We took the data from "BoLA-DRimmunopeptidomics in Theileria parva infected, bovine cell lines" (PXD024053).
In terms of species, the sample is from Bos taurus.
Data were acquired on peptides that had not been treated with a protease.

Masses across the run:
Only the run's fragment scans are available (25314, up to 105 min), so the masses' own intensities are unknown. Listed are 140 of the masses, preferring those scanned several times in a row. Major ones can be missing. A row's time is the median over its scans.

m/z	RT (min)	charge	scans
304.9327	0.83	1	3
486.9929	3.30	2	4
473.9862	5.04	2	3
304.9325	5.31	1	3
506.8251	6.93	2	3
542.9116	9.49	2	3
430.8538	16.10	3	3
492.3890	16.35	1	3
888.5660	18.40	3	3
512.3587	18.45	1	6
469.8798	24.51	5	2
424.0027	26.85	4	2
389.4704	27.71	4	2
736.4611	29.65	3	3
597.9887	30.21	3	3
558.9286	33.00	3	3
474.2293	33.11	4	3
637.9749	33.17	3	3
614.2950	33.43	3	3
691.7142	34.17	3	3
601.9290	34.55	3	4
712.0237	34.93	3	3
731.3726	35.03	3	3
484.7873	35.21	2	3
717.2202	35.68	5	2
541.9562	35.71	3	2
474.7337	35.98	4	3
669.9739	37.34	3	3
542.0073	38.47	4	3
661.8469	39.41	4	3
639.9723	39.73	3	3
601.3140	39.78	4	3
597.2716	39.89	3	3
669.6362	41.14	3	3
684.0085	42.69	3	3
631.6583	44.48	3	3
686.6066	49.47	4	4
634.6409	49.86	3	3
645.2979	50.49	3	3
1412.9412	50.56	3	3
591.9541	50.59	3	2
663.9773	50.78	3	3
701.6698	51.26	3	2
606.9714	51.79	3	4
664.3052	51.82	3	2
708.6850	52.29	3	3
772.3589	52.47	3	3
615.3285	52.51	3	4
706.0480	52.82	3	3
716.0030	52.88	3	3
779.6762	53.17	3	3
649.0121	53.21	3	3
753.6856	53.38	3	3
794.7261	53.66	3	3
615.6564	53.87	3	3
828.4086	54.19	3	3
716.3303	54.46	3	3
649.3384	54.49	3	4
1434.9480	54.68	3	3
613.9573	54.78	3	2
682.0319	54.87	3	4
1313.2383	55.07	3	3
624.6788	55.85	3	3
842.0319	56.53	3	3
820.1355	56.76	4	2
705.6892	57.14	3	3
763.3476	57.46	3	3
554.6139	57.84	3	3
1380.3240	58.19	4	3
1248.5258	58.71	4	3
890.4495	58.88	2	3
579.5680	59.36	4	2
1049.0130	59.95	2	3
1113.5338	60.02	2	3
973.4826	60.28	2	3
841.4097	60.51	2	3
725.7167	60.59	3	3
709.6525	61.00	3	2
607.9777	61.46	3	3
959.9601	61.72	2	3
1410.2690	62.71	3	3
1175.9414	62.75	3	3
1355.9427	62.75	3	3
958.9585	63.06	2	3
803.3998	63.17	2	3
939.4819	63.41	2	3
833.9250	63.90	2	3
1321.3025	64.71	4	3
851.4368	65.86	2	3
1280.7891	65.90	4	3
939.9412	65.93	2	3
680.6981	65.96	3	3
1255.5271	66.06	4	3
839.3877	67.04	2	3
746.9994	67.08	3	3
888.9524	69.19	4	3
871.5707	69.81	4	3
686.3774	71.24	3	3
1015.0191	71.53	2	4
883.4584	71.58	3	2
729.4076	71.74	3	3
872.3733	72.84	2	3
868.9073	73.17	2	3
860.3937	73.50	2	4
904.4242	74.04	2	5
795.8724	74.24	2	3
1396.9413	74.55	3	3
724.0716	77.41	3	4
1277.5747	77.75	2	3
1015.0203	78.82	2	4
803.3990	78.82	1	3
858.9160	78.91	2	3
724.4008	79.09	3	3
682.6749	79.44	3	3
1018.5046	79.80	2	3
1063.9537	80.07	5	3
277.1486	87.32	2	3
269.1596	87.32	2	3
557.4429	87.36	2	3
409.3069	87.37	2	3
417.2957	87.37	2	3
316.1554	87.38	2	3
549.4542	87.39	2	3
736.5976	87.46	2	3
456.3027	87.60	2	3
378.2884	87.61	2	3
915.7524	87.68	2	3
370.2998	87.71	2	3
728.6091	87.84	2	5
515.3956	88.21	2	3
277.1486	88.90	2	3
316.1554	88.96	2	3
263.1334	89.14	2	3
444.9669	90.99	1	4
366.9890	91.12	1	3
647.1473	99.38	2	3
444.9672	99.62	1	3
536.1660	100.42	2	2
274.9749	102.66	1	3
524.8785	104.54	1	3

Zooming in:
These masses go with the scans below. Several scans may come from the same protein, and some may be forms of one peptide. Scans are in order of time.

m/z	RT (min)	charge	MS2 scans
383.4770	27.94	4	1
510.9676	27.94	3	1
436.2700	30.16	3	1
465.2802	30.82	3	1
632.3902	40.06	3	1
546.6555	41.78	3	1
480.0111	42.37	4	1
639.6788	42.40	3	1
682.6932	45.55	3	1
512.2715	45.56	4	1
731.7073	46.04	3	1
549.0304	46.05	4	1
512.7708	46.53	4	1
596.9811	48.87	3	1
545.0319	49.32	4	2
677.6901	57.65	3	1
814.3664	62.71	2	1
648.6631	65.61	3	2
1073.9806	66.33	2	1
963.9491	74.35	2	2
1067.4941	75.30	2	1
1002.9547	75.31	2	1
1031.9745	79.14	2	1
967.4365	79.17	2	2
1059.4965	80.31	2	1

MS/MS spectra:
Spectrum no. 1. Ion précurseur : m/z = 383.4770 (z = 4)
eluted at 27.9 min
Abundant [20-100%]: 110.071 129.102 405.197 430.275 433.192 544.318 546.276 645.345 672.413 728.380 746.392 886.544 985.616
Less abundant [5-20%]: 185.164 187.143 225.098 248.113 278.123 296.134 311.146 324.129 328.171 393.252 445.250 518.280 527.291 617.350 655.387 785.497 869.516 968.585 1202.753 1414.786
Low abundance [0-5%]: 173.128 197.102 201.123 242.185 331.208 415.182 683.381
Sequence: HSAHIVTLKNGRVV
How sure: confident
Close rivals: none
Source protein: Attractin (ATRN, A0AAA9TUV1)
Matched peaks: 430.275 (y4), 544.318 (y5), 672.413 (y6), 785.497 (y7), 393.252 (y7++), 886.544 (y8), 985.616 (y9), 225.098 (b2), 296.134 (b3), 433.192 (b4), 546.276 (b5), 645.345 (b6), 746.392 (b7), 527.291 (y5-NH3), 655.387 (y6-NH3), 869.516 (y8-NH3), 968.585 (y9-NH3), 278.123 (b3-H2O), 415.182 (b4-H2O), 728.380 (b7-H2O), 197.102 (a2), 405.197 (a4), 518.280 (a5), 617.350 (a6), 173.128 (VT-CO internal), 201.123 (VT internal), 242.185 (LK internal), 328.171 (NGR internal), 110.071 (imm(H))

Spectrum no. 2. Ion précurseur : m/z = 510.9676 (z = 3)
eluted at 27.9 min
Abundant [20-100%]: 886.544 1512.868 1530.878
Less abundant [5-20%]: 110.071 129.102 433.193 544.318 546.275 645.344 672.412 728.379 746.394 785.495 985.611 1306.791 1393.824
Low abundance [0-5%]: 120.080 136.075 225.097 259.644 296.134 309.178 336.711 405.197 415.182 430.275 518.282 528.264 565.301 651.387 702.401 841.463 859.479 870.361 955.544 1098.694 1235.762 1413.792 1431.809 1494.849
The same neutral mass as scan 1, in a different charge state and at about the same time. The peaks in common include scan 1's b6, b7, y4, y5, y6, y7, y8 and y9.
Sequence: HSAHIVTLKNGRVV
How sure: confident
Close rivals: none
Source protein: Attractin (ATRN, A0AAA9TUV1)
Matched peaks: 430.275 (y4), 544.318 (y5), 672.412 (y6), 336.711 (y6++), 785.495 (y7), 886.544 (y8), 985.611 (y9), 1098.694 (y10), 1235.762 (y11), 1306.791 (y12), 1393.824 (y13), 225.097 (b2), 296.134 (b3), 433.193 (b4), 546.275 (b5), 645.344 (b6), 746.394 (b7), 859.479 (b8), 1413.792 (b13), 415.182 (b4-H2O), 528.264 (b5-H2O), 728.379 (b7-H2O), 841.463 (b8-H2O), 405.197 (a4), 518.282 (a5), 1530.878 (precursor), 110.071 (imm(H))

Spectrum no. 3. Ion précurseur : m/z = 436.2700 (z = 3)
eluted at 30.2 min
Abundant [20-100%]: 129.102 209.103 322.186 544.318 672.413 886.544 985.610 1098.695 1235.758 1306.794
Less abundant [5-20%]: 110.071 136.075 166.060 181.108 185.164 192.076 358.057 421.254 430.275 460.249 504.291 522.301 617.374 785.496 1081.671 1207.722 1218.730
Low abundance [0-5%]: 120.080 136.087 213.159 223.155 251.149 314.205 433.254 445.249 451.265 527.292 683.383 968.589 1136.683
Relative to scan 1, this peptide measures about 224.09 Da lighter. The peaks in common include scan 1's y4, y5, y6, y7, y8 and y9. Shifted by that mass: that scan's b4 to 209.103 (b2 here), b5 to 322.186 (b3 here), b6 to 421.254 (b4 here), b7 to 522.301 (b5 here).
Sequence: AHIVTLKNGRVV
How sure: confident
Close rivals: none
Source protein: Attractin (ATRN, A0AAA9TUV1)
Matched peaks: 430.275 (y4), 544.318 (y5), 672.413 (y6), 785.496 (y7), 886.544 (y8), 985.610 (y9), 1098.695 (y10), 1235.758 (y11), 209.103 (b2), 322.186 (b3), 421.254 (b4), 522.301 (b5), 527.292 (y5-NH3), 968.589 (y9-NH3), 1081.671 (y10-NH3), 1218.730 (y11-NH3), 504.291 (b5-H2O), 617.374 (b6-H2O), 181.108 (a2), 1306.794 (precursor), 185.164 (IV-CO internal), 213.159 (IV internal), 223.155 (HI-CO internal), 251.149 (HI internal), 314.205 (IVT internal), 451.265 (HIVT internal), 110.071 (imm(H))

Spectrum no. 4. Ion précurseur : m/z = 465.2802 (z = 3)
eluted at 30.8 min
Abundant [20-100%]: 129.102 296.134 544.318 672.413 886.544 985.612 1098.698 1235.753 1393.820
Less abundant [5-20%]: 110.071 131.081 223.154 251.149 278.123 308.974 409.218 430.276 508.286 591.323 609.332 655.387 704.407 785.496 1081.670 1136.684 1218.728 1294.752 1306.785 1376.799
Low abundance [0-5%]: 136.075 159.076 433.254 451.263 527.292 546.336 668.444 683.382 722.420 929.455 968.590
Relative to scan 3, the neutral mass is about 87.03 Da heavier. Recurring here: that scan's y4, y5, y6, y7, y8, y9, y10 and y11. Moved by the same mass: that scan's b2 to 296.134 (b3 here), b3 to 409.218 (b4 here), b4 to 508.286 (b5 here), b5 to 609.332 (b6 here).
Sequence: SAHIVTLKNGRVV
How sure: confident
Close rivals: none
Source protein: Attractin (ATRN, A0AAA9TUV1)
Matched peaks: 430.276 (y4), 544.318 (y5), 672.413 (y6), 785.496 (y7), 886.544 (y8), 985.612 (y9), 1098.698 (y10), 1235.753 (y11), 1306.785 (y12), 159.076 (b2), 296.134 (b3), 409.218 (b4), 508.286 (b5), 609.332 (b6), 722.420 (b7), 527.292 (y5-NH3), 655.387 (y6-NH3), 968.590 (y9-NH3), 1081.670 (y10-NH3), 1218.728 (y11-NH3), 278.123 (b3-H2O), 591.323 (b6-H2O), 704.407 (b7-H2O), 131.081 (a2), 1393.820 (precursor), 223.154 (HI-CO internal), 251.149 (HI internal), 451.263 (HIVT internal), 110.071 (imm(H))

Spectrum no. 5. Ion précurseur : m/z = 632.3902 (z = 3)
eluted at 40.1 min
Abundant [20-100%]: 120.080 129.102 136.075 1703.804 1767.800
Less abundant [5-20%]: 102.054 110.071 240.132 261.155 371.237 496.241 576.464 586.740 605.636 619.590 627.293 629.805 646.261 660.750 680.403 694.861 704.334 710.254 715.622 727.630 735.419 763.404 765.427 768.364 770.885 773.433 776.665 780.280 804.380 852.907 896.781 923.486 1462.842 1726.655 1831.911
Sequence: no confident match

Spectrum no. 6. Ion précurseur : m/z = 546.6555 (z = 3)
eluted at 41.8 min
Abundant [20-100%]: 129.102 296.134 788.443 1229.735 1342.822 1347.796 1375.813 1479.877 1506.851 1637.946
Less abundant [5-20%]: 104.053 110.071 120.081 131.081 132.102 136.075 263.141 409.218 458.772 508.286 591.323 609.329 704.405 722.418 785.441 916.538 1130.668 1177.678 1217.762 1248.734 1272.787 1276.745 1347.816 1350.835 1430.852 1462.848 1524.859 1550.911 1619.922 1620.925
Relative to scan 4, the neutral mass is about 244.13 Da heavier. Shared peaks include that scan's b3, b4, b5, b6 and b7. Moved by the same mass: that scan's y5 to 788.443 (y7 here), y6 to 916.538 (y8 here), y8 to 1130.668 (y10 here), y9 to 1229.735 (y11 here), y10 to 1342.822 (y12 here).
Sequence: SAHIVTLKNGRVVML
How sure: confident
Close rivals: none
Source protein: Attractin (ATRN, A0AAA9TUV1)
Matched peaks: 132.102 (y1), 263.141 (y2), 788.443 (y7), 916.538 (y8), 458.772 (y8++), 1130.668 (y10), 1229.735 (y11), 1342.822 (y12), 1479.877 (y13), 1550.911 (y14), 296.134 (b3), 409.218 (b4), 508.286 (b5), 609.329 (b6), 722.418 (b7), 1177.678 (b11), 1276.745 (b12), 1375.813 (b13), 1506.851 (b14), 1462.848 (y13-NH3), 591.323 (b6-H2O), 704.405 (b7-H2O), 131.081 (a2), 1347.816 (a13), 1637.946 (precursor), 104.053 (imm(M)), 110.071 (imm(H))

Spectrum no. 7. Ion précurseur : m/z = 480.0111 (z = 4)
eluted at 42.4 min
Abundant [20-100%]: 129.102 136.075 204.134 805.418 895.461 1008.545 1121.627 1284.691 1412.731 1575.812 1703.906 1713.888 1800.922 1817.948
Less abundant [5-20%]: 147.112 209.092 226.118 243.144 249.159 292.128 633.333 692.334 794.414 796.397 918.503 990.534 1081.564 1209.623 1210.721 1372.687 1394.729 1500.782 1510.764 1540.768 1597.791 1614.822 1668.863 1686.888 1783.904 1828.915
Sequence: VNKYQYLLTGRVYDGK
How sure: confident
Close rivals: none
Source protein: Metalloproteinase inhibitor 3 (TIMP3, P79121)
Matched peaks: 147.112 (y1), 204.134 (y2), 794.414 (y7), 895.461 (y8), 1008.545 (y9), 1121.627 (y10), 1284.691 (y11), 1575.812 (y13), 1703.906 (y14), 1817.948 (y15), 633.333 (b5), 796.397 (b6), 1713.888 (b14), 129.102 (y1-H2O), 990.534 (y9-H2O), 1394.729 (y12-H2O), 1686.888 (y14-NH3), 1800.922 (y15-NH3), 243.144 (NK internal), 292.128 (YQ internal), 136.075 (imm(Y))

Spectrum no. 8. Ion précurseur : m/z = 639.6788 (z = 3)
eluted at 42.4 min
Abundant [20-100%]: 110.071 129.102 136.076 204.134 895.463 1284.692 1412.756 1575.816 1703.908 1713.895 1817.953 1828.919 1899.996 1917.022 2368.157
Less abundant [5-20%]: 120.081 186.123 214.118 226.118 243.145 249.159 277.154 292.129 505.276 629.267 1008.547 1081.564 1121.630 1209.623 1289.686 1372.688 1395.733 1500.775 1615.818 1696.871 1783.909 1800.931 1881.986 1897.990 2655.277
The same neutral mass as scan 7, at another charge and at about the same time. Recurring here: scan 7's y2, y8, y9, y10, y11, y13, y14 and y15.
Sequence: VNKYQYLLTGRVYDGK
How sure: confident
Close rivals: none
Source protein: Metalloproteinase inhibitor 3 (TIMP3, P79121)
Matched peaks: 204.134 (y2), 895.463 (y8), 1008.547 (y9), 1121.630 (y10), 1284.692 (y11), 1412.756 (y12), 1575.816 (y13), 1703.908 (y14), 1817.953 (y15), 214.118 (b2), 505.276 (b4), 1713.895 (b14), 129.102 (y1-H2O), 1395.733 (y12-NH3), 1800.931 (y15-NH3), 1696.871 (b14-NH3), 186.123 (a2), 1917.022 (precursor), 243.145 (NK internal), 249.159 (YL-CO internal), 277.154 (YL internal), 292.129 (YQ internal), 136.076 (imm(Y))

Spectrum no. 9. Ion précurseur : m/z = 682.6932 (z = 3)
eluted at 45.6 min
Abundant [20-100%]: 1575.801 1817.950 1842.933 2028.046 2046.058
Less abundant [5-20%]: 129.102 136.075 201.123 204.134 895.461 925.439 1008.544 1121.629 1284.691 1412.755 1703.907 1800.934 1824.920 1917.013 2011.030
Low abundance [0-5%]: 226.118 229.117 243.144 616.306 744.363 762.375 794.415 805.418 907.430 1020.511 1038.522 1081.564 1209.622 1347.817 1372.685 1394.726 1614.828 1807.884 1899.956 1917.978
Relative to scan 7, this peptide measures about 129.04 Da heavier. The peaks in common include scan 7's y7, y8, y9, y10, y11, y13, y14 and y15. Moved by the same mass: that scan's b5 to 762.375 (b6 here), b6 to 925.439 (b7 here), b14 to 1842.933 (b15 here).
Sequence: EVNKYQYLLTGRVYDGK
How sure: confident
Close rivals: none
Source protein: Metalloproteinase inhibitor 3 (TIMP3, P79121)
Matched peaks: 204.134 (y2), 794.415 (y7), 895.461 (y8), 1008.544 (y9), 1121.629 (y10), 1284.691 (y11), 1412.755 (y12), 1575.801 (y13), 1703.907 (y14), 1817.950 (y15), 1917.013 (y16), 229.117 (b2), 762.375 (b6), 925.439 (b7), 1038.522 (b8), 1842.933 (b15), 1899.956 (b16), 129.102 (y1-H2O), 1800.934 (y15-NH3), 616.306 (b5-H2O), 744.363 (b6-H2O), 907.430 (b7-H2O), 1020.511 (b8-H2O), 1824.920 (b15-H2O), 201.123 (a2), 2046.058 (precursor), 243.144 (NK internal), 136.075 (imm(Y))

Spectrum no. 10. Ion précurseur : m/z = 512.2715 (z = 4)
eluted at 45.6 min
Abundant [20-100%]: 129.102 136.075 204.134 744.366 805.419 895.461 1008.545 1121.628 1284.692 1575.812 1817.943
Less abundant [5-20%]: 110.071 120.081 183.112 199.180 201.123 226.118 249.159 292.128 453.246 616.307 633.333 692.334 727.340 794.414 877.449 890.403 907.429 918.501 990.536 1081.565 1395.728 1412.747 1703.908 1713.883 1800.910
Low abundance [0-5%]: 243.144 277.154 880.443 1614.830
Same neutral mass as scan 9, at another charge and at about the same time. Recurring here: scan 9's y8, y9, y10, y11, y12, y13, y14 and y15.
Sequence: EVNKYQYLLTGRVYDGK
How sure: confident
Close rivals: none
Source protein: Metalloproteinase inhibitor 3 (TIMP3, P79121)
Matched peaks: 204.134 (y2), 794.414 (y7), 895.461 (y8), 1008.545 (y9), 1121.628 (y10), 1284.692 (y11), 1412.747 (y12), 1575.812 (y13), 1703.908 (y14), 1817.943 (y15), 129.102 (y1-H2O), 877.449 (y8-H2O), 990.536 (y9-H2O), 1395.728 (y12-NH3), 1800.910 (y15-NH3), 453.246 (b4-H2O), 616.307 (b5-H2O), 744.366 (b6-H2O), 907.429 (b7-H2O), 201.123 (a2), 243.144 (NK internal), 249.159 (YL-CO internal), 277.154 (YL internal), 292.128 (YQ internal), 136.075 (imm(Y))

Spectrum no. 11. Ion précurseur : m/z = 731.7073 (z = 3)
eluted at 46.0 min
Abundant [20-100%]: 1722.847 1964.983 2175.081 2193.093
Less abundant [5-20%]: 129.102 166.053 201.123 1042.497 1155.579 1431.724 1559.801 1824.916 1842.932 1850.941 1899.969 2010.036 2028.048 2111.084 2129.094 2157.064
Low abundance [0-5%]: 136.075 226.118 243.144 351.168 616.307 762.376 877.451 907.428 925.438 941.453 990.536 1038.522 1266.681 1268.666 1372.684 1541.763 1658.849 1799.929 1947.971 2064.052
Compared with scan 9, this peptide measures about 147.04 Da heavier. Shared peaks include scan 9's b6, b7, b8, b15 and b16. Moved by the same mass: that scan's y2 to 351.168 (y3 here), y7 to 941.453 (y8 here), y8 to 1042.497 (y9 here), y9 to 1155.579 (y10 here), y10 to 1268.666 (y11 here).
Sequence: EVNKYQYLLTGRVYDGKM(+15.99)
How sure: confident
Close rivals: none
Source protein: Metalloproteinase inhibitor 3 (TIMP3, P79121)
Matched peaks: 166.053 (y1), 351.168 (y3), 941.453 (y8), 1042.497 (y9), 1155.579 (y10), 1268.666 (y11), 1431.724 (y12), 1722.847 (y14), 1850.941 (y15), 1964.983 (y16), 2064.052 (y17), 762.376 (b6), 925.438 (b7), 1038.522 (b8), 1842.932 (b15), 1899.969 (b16), 2028.048 (b17), 877.451 (y8-CH4SO), 1541.763 (y13-H2O), 1658.849 (y14-CH4SO), 1947.971 (y16-NH3), 616.307 (b5-H2O), 907.428 (b7-H2O), 1824.916 (b15-H2O), 2010.036 (b17-H2O), 201.123 (a2), 2193.093 (precursor), 243.144 (NK internal), 136.075 (imm(Y))

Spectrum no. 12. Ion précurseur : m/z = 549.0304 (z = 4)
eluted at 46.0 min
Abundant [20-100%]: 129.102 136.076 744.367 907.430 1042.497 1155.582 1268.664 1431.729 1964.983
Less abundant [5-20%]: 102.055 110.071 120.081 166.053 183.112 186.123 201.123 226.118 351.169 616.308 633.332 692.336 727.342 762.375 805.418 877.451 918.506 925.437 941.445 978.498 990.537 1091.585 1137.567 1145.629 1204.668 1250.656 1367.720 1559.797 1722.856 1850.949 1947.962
The same neutral mass as scan 11, in a different charge state and at about the same time. The peaks in common include that scan's y8, y9, y10, y11, y12, y14, y15 and y16.
Sequence: EVNKYQYLLTGRVYDGKM(+15.99)
How sure: confident
Close rivals: none
Source protein: Metalloproteinase inhibitor 3 (TIMP3, P79121)
Matched peaks: 166.053 (y1), 351.169 (y3), 941.445 (y8), 1042.497 (y9), 1155.582 (y10), 1268.664 (y11), 1431.729 (y12), 1559.797 (y13), 1722.856 (y14), 1850.949 (y15), 1964.983 (y16), 762.375 (b6), 925.437 (b7), 877.451 (y8-CH4SO), 978.498 (y9-CH4SO), 1091.585 (y10-CH4SO), 1137.567 (y10-H2O), 1204.668 (y11-CH4SO), 1250.656 (y11-H2O), 1367.720 (y12-CH4SO), 1947.962 (y16-NH3), 616.308 (b5-H2O), 744.367 (b6-H2O), 907.430 (b7-H2O), 102.055 (a1), 201.123 (a2), 186.123 (GK internal), 136.076 (imm(Y))

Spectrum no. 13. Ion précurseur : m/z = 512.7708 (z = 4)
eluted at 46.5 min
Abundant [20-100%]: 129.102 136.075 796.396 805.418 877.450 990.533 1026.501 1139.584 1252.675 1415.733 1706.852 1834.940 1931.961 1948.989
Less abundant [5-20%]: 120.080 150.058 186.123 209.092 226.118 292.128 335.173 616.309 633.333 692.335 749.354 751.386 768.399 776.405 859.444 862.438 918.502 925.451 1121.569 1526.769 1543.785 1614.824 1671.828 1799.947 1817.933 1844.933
Against scan 7, this peptide measures about 131.04 Da heavier. The peaks in common include that scan's b5 and b6. Moved by the same mass: scan 7's y2 to 335.173 (y3 here), y7 to 925.451 (y8 here), y8 to 1026.501 (y9 here), y9 to 1139.584 (y10 here), y10 to 1252.675 (y11 here).
Sequence: VNKYQYLLTGRVYDGKM
How sure: confident
Close rivals: none
Source protein: Metalloproteinase inhibitor 3 (TIMP3, P79121)
Matched peaks: 150.058 (y1), 335.173 (y3), 925.451 (y8), 1026.501 (y9), 1139.584 (y10), 1252.675 (y11), 1415.733 (y12), 1543.785 (y13), 1706.852 (y14), 1834.940 (y15), 1948.989 (y16), 633.333 (b5), 796.396 (b6), 1121.569 (y10-H2O), 1526.769 (y13-NH3), 1817.933 (y15-NH3), 1931.961 (y16-NH3), 616.309 (b5-NH3), 877.450 (b15-NH3++), 186.123 (a2), 768.399 (a6), 292.128 (YQ internal), 136.075 (imm(Y))

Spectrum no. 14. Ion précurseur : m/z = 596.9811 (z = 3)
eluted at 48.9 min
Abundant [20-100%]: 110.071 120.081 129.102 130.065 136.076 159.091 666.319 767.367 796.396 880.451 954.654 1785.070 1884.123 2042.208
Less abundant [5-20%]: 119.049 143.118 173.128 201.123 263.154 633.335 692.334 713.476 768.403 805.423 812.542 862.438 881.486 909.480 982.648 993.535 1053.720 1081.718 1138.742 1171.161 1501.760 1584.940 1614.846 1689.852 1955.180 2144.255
Relative to scan 8, the neutral mass is about 128.09 Da lighter. Shifted by that mass: that scan's y8 to 767.367 (y7 here), y9 to 880.451 (y8 here), y10 to 993.535 (y9 here), y15 to 1689.852 (y14 here).
Sequence: VNKYQYLLTGRVYDG
How sure: probable
Close rivals: none
Source protein: Metalloproteinase inhibitor 3 (TIMP3, P79121)
Matched peaks: 666.319 (y6), 767.367 (y7), 880.451 (y8), 993.535 (y9), 1689.852 (y14), 633.335 (b5), 796.396 (b6), 909.480 (b7), 862.438 (y8-H2O), 768.403 (a6), 881.486 (a7), 136.076 (imm(Y))

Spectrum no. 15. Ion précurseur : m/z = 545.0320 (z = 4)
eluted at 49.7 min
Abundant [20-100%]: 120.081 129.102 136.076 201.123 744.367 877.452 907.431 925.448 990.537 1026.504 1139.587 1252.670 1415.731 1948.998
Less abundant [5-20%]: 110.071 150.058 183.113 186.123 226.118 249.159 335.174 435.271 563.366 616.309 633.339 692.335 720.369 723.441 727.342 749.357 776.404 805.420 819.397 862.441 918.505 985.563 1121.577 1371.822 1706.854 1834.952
Relative to scan 12, this peptide measures about 15.99 Da lighter. Shared peaks include that scan's b7. Moved by the same mass: that scan's y1 to 150.058, y3 to 335.174, y9 to 1026.504, y10 to 1139.587, y12 to 1415.731.
Sequence: EVNKYQYLLTGRVYDGKM
How sure: confident
Close rivals: none
Source protein: Metalloproteinase inhibitor 3 (TIMP3, P79121)
Matched peaks: 150.058 (y1), 335.174 (y3), 1026.504 (y9), 1139.587 (y10), 1415.731 (y12), 1706.854 (y14), 1834.952 (y15), 1948.998 (y16), 925.448 (b7), 1121.577 (y10-H2O), 616.309 (b5-H2O), 744.367 (b6-H2O), 907.431 (b7-H2O), 201.123 (a2), 186.123 (GK internal), 136.076 (imm(Y))

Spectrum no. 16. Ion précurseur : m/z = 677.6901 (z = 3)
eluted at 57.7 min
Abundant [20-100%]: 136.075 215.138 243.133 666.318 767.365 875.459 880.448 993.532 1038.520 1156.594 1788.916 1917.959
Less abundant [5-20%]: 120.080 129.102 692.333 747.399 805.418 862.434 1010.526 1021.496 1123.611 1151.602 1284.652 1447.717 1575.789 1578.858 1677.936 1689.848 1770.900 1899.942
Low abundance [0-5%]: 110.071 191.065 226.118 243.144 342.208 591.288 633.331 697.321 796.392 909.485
Against scan 14, this peptide measures about 242.13 Da heavier. Recurring here: scan 14's y6, y7, y8, y9 and y14. Moved by the same mass: scan 14's b5 to 875.459 (b7 here), b6 to 1038.520 (b8 here), b7 to 1151.602 (b9 here).
Sequence: LEVNKYQYLLTGRVYDG
How sure: confident
Close rivals: none
Source protein: Metalloproteinase inhibitor 3 (TIMP3, P79121)
Matched peaks: 191.065 (y2), 666.318 (y6), 767.365 (y7), 880.448 (y8), 993.532 (y9), 1156.594 (y10), 1284.652 (y11), 1447.717 (y12), 1689.848 (y14), 1788.916 (y15), 1917.959 (y16), 243.133 (b2), 747.399 (b6), 875.459 (b7), 1038.520 (b8), 1151.602 (b9), 1578.858 (b13), 1677.936 (b14), 591.288 (y5-H2O), 862.434 (y8-H2O), 1770.900 (y15-H2O), 1899.942 (y16-H2O), 1021.496 (b8-NH3), 215.138 (a2), 1010.526 (a8), 1123.611 (a9), 243.144 (NK internal), 136.075 (imm(Y))

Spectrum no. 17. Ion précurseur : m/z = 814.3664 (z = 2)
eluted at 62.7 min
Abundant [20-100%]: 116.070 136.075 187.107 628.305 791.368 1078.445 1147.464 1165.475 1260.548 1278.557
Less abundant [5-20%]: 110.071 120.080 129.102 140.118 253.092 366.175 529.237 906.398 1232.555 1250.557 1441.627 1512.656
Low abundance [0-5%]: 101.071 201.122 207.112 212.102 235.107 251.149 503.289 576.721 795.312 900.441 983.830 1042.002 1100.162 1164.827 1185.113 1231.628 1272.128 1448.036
Sequence: DHLYVYDGDSIYAP
How sure: confident
Close rivals: none
Source protein: Attractin (ATRN, A0AAA9TUV1)
Matched peaks: 116.070 (y1), 187.107 (y2), 253.092 (b2), 366.175 (b3), 529.237 (b4), 628.305 (b5), 791.368 (b6), 906.398 (b7), 1078.445 (b9), 1165.475 (b10), 1278.557 (b11), 1441.627 (b12), 1512.656 (b13), 1147.464 (b10-H2O), 1260.548 (b11-H2O), 1250.557 (a11), 201.122 (SI internal), 207.112 (YA-CO internal), 235.107 (YA internal), 251.149 (HL internal), 110.071 (imm(H)), 136.075 (imm(Y))

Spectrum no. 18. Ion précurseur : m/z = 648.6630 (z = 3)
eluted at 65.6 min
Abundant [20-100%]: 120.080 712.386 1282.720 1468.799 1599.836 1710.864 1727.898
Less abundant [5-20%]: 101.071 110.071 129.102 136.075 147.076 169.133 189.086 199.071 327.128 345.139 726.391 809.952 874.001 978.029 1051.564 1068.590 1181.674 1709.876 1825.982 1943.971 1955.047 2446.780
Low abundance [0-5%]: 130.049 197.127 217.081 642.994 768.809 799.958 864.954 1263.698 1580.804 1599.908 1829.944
Sequence: DTQMWTILKDSRFFR
How sure: confident
Close rivals: none
Source protein: Attractin (ATRN, A0AAA9TUV1)
Matched peaks: 712.386 (y5), 1068.590 (y8), 1181.674 (y9), 1282.720 (y10), 1468.799 (y11), 1599.836 (y12), 1727.898 (y13), 217.081 (b2), 345.139 (b3), 1051.564 (y8-NH3), 726.391 (y11-NH3++), 1709.876 (y13-H2O), 1710.864 (y13-NH3), 199.071 (b2-H2O), 327.128 (b3-H2O), 189.086 (a2), 1943.971 (precursor), 101.071 (imm(Q)), 120.080 (imm(F))

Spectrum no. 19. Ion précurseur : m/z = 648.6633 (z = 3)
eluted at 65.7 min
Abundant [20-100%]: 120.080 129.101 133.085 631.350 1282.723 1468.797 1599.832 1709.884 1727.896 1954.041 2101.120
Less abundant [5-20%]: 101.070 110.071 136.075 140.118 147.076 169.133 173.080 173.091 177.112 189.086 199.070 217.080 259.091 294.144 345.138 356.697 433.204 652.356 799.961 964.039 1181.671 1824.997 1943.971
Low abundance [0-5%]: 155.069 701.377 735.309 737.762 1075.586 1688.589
Same precursor as scan 18 and at about the same time. Shared peaks include scan 18's b2, b3, y9, y10, y11, y12 and y13.
Sequence: DTQMWTILKDSRFFR
How sure: probable
Close rivals: none
Source protein: Attractin (ATRN, A0AAA9TUV1)
Matched peaks: 356.697 (y5++), 1181.671 (y9), 1282.723 (y10), 1468.797 (y11), 1599.832 (y12), 1727.896 (y13), 217.080 (b2), 345.138 (b3), 1709.884 (y13-H2O), 199.070 (b2-H2O), 189.086 (a2), 1943.971 (precursor), 101.070 (imm(Q)), 120.080 (imm(F))

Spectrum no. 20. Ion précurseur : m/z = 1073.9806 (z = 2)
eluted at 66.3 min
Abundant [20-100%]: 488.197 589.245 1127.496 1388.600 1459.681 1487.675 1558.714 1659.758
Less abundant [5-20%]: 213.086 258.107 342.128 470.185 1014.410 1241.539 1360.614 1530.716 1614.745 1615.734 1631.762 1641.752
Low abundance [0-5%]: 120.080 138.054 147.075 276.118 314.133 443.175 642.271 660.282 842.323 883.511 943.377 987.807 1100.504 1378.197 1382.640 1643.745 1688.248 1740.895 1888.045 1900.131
Sequence: EDDRYYTAINFVATPDEQ
How sure: confident
Close rivals: none
Source protein: Attractin (ATRN, A0AAA9TUV1)
Matched peaks: 147.075 (y1), 276.118 (y2), 488.197 (y4), 589.245 (y5), 660.282 (y6), 1631.762 (y14), 842.323 (b6), 943.377 (b7), 1014.410 (b8), 1127.496 (b9), 1241.539 (b10), 1388.600 (b11), 1487.675 (b12), 1558.714 (b13), 1659.758 (b14), 258.107 (y2-H2O), 470.185 (y4-H2O), 642.271 (y6-H2O), 1641.752 (b14-H2O), 1360.614 (a11), 1459.681 (a12), 1530.716 (a13), 213.086 (PD internal), 314.133 (TPD internal), 342.128 (PDE internal), 443.175 (TPDE internal), 120.080 (imm(F))

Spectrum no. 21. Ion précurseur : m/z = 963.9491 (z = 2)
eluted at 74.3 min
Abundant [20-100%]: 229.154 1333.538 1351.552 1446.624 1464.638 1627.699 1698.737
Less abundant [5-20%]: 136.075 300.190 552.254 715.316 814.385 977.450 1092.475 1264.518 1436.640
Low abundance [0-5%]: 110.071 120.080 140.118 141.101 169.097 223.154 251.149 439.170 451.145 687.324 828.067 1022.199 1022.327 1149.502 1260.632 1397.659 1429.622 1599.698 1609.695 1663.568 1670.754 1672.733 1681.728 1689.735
Sequence: WDHLYVYDGDSIYAPL
How sure: confident
Close rivals: none
Source protein: Attractin (ATRN, A0AAA9TUV1)
Matched peaks: 229.154 (y2), 300.190 (y3), 439.170 (b3), 552.254 (b4), 715.316 (b5), 814.385 (b6), 977.450 (b7), 1092.475 (b8), 1149.502 (b9), 1264.518 (b10), 1351.552 (b11), 1464.638 (b12), 1627.699 (b13), 1698.737 (b14), 1333.538 (b11-H2O), 1446.624 (b12-H2O), 1609.695 (b13-H2O), 687.324 (a5), 1436.640 (a12), 1599.698 (a13), 141.101 (AP-CO internal), 169.097 (AP internal), 223.154 (HL-CO internal), 251.149 (HL internal), 451.145 (YDGD internal), 110.071 (imm(H)), 136.075 (imm(Y))

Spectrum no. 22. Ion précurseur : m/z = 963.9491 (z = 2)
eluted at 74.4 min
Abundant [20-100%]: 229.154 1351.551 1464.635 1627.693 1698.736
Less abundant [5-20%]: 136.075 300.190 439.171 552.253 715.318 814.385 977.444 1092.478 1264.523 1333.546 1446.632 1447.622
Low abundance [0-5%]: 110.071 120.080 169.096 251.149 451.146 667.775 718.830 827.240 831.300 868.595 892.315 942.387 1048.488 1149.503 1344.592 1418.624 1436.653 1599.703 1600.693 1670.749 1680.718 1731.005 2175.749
The same precursor as scan 21 and at about the same time. Shared peaks include scan 21's b9, b10, b11, b12, b13, b14, y2 and y3.
Sequence: WDHLYVYDGDSIYAPL
How sure: confident
Close rivals: none
Source protein: Attractin (ATRN, A0AAA9TUV1)
Matched peaks: 229.154 (y2), 300.190 (y3), 439.171 (b3), 552.253 (b4), 715.318 (b5), 814.385 (b6), 977.444 (b7), 1092.478 (b8), 1149.503 (b9), 1264.523 (b10), 1351.551 (b11), 1464.635 (b12), 1627.693 (b13), 1698.736 (b14), 1333.546 (b11-H2O), 1446.632 (b12-H2O), 1680.718 (b14-H2O), 1599.703 (a13), 1670.749 (a14), 169.096 (AP internal), 251.149 (HL internal), 451.146 (YDGD internal), 110.071 (imm(H)), 136.075 (imm(Y)), 1600.693 (a13 isotope)

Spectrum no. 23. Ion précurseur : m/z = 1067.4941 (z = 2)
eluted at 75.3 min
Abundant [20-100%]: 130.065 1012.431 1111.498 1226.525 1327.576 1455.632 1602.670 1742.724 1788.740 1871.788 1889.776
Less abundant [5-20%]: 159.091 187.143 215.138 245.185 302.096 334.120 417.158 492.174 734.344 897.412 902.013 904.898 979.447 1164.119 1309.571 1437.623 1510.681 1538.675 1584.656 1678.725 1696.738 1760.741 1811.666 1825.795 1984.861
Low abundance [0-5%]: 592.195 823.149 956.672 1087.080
Sequence: ADDLYRYDVDTQM(+15.99)WTIL
How sure: confident
Close rivals: none
Source protein: Attractin (ATRN, A0AAA9TUV1)
Matched peaks: 245.185 (y2), 302.096 (b3), 734.344 (b6), 897.412 (b7), 1012.431 (b8), 1111.498 (b9), 1226.525 (b10), 1327.576 (b11), 1455.632 (b12), 1602.670 (b13), 1788.740 (b14), 1889.776 (b15), 1309.571 (b11-H2O), 1437.623 (b12-H2O), 1538.675 (b13-CH4SO), 1584.656 (b13-H2O), 1825.795 (b15-CH4SO), 1871.788 (b15-H2O), 1984.861 (b16-H2O), 1760.741 (a14), 187.143 (TI-CO internal), 215.138 (TI internal), 334.120 (M(+15.99)W internal), 492.174 (DTQM(+15.99) internal), 159.091 (imm(W))

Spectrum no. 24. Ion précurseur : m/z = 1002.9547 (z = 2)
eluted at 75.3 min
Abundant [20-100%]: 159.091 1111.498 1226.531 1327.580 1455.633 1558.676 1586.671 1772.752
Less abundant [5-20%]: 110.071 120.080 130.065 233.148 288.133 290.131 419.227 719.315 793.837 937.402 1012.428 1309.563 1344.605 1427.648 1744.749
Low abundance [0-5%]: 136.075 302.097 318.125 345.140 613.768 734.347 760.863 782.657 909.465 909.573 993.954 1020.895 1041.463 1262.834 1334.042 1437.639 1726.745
Against scan 23, the neutral mass is about 129.08 Da lighter. Recurring here: scan 23's b3, b6, b8, b9, b10, b11 and b12.
Sequence: ADDLYRYDVDTQMWTI
How sure: confident
Close rivals: none
Source protein: Attractin (ATRN, A0AAA9TUV1)
Matched peaks: 233.148 (y2), 419.227 (y3), 1427.648 (y11), 302.097 (b3), 734.347 (b6), 1012.428 (b8), 1111.498 (b9), 1226.531 (b10), 613.768 (b10++), 1327.580 (b11), 1455.633 (b12), 1586.671 (b13), 793.837 (b13++), 1772.752 (b14), 937.402 (b15++), 1309.563 (b11-H2O), 719.315 (b12-H2O++), 1558.676 (a13), 1744.749 (a14), 993.954 (precursor-H2O++), 288.133 (WT internal), 290.131 (MW-CO internal), 318.125 (MW internal), 345.140 (DTQ internal), 136.075 (imm(Y)), 159.091 (imm(W))

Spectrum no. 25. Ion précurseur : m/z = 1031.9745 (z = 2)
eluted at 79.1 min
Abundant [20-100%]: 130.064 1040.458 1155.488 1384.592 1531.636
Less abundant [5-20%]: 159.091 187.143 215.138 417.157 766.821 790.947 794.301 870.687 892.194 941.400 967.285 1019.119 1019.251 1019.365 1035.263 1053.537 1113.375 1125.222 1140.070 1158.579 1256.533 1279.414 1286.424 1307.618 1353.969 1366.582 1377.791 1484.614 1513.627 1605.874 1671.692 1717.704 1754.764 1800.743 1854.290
Compared with scan 23, this peptide measures about 71.04 Da lighter. Shifted by that mass: that scan's b8 to 941.400 (b7 here), b9 to 1040.458 (b8 here), b10 to 1155.488 (b9 here), b11 to 1256.533 (b10 here), b12 to 1384.592 (b11 here).
Sequence: DDLYRYDVDTQM(+15.99)WTIL
How sure: probable
Close rivals: none
Source protein: Attractin (ATRN, A0AAA9TUV1)
Matched peaks: 941.400 (b7), 1040.458 (b8), 1155.488 (b9), 1256.533 (b10), 1384.592 (b11), 1531.636 (b12), 1717.704 (b13), 1366.582 (b11-H2O), 1513.627 (b12-H2O), 1754.764 (b14-CH4SO), 1800.743 (b14-H2O), 187.143 (TI-CO internal), 215.138 (TI internal), 159.091 (imm(W))

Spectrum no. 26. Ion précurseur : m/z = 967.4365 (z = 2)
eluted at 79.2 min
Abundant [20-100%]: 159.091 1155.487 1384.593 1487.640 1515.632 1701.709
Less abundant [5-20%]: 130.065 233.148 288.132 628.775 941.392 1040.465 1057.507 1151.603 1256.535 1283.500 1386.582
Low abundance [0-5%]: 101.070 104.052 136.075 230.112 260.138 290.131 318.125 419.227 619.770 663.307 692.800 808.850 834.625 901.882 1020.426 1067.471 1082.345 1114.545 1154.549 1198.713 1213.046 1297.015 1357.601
Against scan 24, the neutral mass is about 71.04 Da lighter. The peaks in common include that scan's y2 and y3. Shifted by that mass: that scan's b6 to 663.307 (b5 here), b8 to 941.392 (b7 here), b9 to 1040.465 (b8 here), b10 to 1155.487 (b9 here), b11 to 1256.535 (b10 here).
Sequence: DDLYRYDVDTQMWTI
How sure: confident
Close rivals: none
Source protein: Attractin (ATRN, A0AAA9TUV1)
Matched peaks: 233.148 (y2), 419.227 (y3), 663.307 (b5), 941.392 (b7), 1040.465 (b8), 1155.487 (b9), 1256.535 (b10), 628.775 (b10++), 1384.593 (b11), 692.800 (b11++), 1515.632 (b12), 1701.709 (b13), 901.882 (b14++), 619.770 (b10-H2O++), 1487.640 (a12), 230.112 (TQ internal), 260.138 (WT-CO internal), 288.132 (WT internal), 290.131 (MW-CO internal), 318.125 (MW internal), 101.070 (imm(Q)), 104.052 (imm(M)), 136.075 (imm(Y)), 159.091 (imm(W))

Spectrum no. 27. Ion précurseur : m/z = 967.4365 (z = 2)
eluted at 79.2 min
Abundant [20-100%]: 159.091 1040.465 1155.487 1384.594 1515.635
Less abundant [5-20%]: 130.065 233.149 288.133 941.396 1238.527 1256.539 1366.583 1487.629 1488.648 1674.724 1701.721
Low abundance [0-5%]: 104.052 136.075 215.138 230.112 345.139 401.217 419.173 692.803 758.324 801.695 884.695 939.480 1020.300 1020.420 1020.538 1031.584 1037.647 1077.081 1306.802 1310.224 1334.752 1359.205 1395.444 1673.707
Same precursor as scan 26 and at about the same time. The peaks in common include that scan's b8, b9, b10, b11, b11++, b12, b13 and y2.
Sequence: DDLYRYDVDTQMWTI
How sure: confident
Close rivals: none
Source protein: Attractin (ATRN, A0AAA9TUV1)
Matched peaks: 233.149 (y2), 941.396 (b7), 1040.465 (b8), 1155.487 (b9), 1256.539 (b10), 1384.594 (b11), 692.803 (b11++), 1515.635 (b12), 758.324 (b12++), 1701.721 (b13), 215.138 (y2-H2O), 401.217 (y3-H2O), 1238.527 (b10-H2O), 1366.583 (b11-H2O), 230.112 (TQ internal), 288.133 (WT internal), 345.139 (DTQ internal), 419.173 (MWT internal), 104.052 (imm(M)), 136.075 (imm(Y)), 159.091 (imm(W))

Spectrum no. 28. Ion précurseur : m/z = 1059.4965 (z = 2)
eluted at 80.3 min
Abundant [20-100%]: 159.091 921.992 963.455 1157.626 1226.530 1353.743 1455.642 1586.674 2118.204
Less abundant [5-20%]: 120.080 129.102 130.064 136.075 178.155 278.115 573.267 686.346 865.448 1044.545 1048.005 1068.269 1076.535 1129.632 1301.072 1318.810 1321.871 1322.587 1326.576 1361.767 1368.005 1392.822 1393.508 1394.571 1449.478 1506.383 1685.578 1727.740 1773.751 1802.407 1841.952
Relative to scan 23, the neutral mass is about 16.00 Da lighter. The peaks in common include that scan's b10 and b12. Moved by the same mass: scan 23's b13 to 1586.674.
Sequence: ADDLYRYDVDTQMWTIL
How sure: possible
Close rivals: none
Source protein: Attractin (ATRN, A0AAA9TUV1), if the peptide is right
Matched peaks: 1226.530 (b10), 1455.642 (b12), 1586.674 (b13), 136.075 (imm(Y)), 159.091 (imm(W))

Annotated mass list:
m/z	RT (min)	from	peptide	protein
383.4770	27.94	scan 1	HSAHIVTLKNGRVV	ATRN
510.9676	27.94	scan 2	HSAHIVTLKNGRVV	ATRN
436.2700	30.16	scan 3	AHIVTLKNGRVV	ATRN
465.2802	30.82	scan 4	SAHIVTLKNGRVV	ATRN
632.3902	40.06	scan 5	not assigned	-
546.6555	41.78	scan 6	SAHIVTLKNGRVVML	ATRN
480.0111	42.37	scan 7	VNKYQYLLTGRVYDGK	TIMP3
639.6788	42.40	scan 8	VNKYQYLLTGRVYDGK	TIMP3
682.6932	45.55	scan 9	EVNKYQYLLTGRVYDGK	TIMP3
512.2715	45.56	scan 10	EVNKYQYLLTGRVYDGK	TIMP3
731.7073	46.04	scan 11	EVNKYQYLLTGRVYDGKM(+15.99)	TIMP3
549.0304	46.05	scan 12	EVNKYQYLLTGRVYDGKM(+15.99)	TIMP3
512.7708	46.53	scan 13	VNKYQYLLTGRVYDGKM	TIMP3
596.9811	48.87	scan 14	VNKYQYLLTGRVYDG	TIMP3
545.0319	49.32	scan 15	EVNKYQYLLTGRVYDGKM	TIMP3
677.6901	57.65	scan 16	LEVNKYQYLLTGRVYDG	TIMP3
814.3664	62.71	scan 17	DHLYVYDGDSIYAP	ATRN
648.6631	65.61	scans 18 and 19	DTQMWTILKDSRFFR	ATRN
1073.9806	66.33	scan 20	EDDRYYTAINFVATPDEQ	ATRN
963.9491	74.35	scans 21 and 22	WDHLYVYDGDSIYAPL	ATRN
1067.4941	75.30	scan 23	ADDLYRYDVDTQM(+15.99)WTIL	ATRN
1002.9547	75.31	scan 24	ADDLYRYDVDTQMWTI	ATRN
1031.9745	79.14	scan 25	DDLYRYDVDTQM(+15.99)WTIL	ATRN
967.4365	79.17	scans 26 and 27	DDLYRYDVDTQMWTI	ATRN
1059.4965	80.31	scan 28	ADDLYRYDVDTQMWTIL (uncertain)	ATRN, if the peptide is right

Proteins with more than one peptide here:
- Scans 1, 2, 3, 4, 6, 17, 18, 19, 20, 21, 22, 23, 24, 25, 26 and 27: 12 peptides of Attractin (ATRN, A0AAA9TUV1). These scans cover residues 325-340, 589-604, 673-696 and 1313-1330 of its 1570 residues. Scan 28 may belong here too.
- Scans 7, 8, 9, 10, 11, 12, 13, 14, 15 and 16: 6 peptides of Metalloproteinase inhibitor 3 (TIMP3, P79121). These scans cover residues 95-113 of its 211 residues.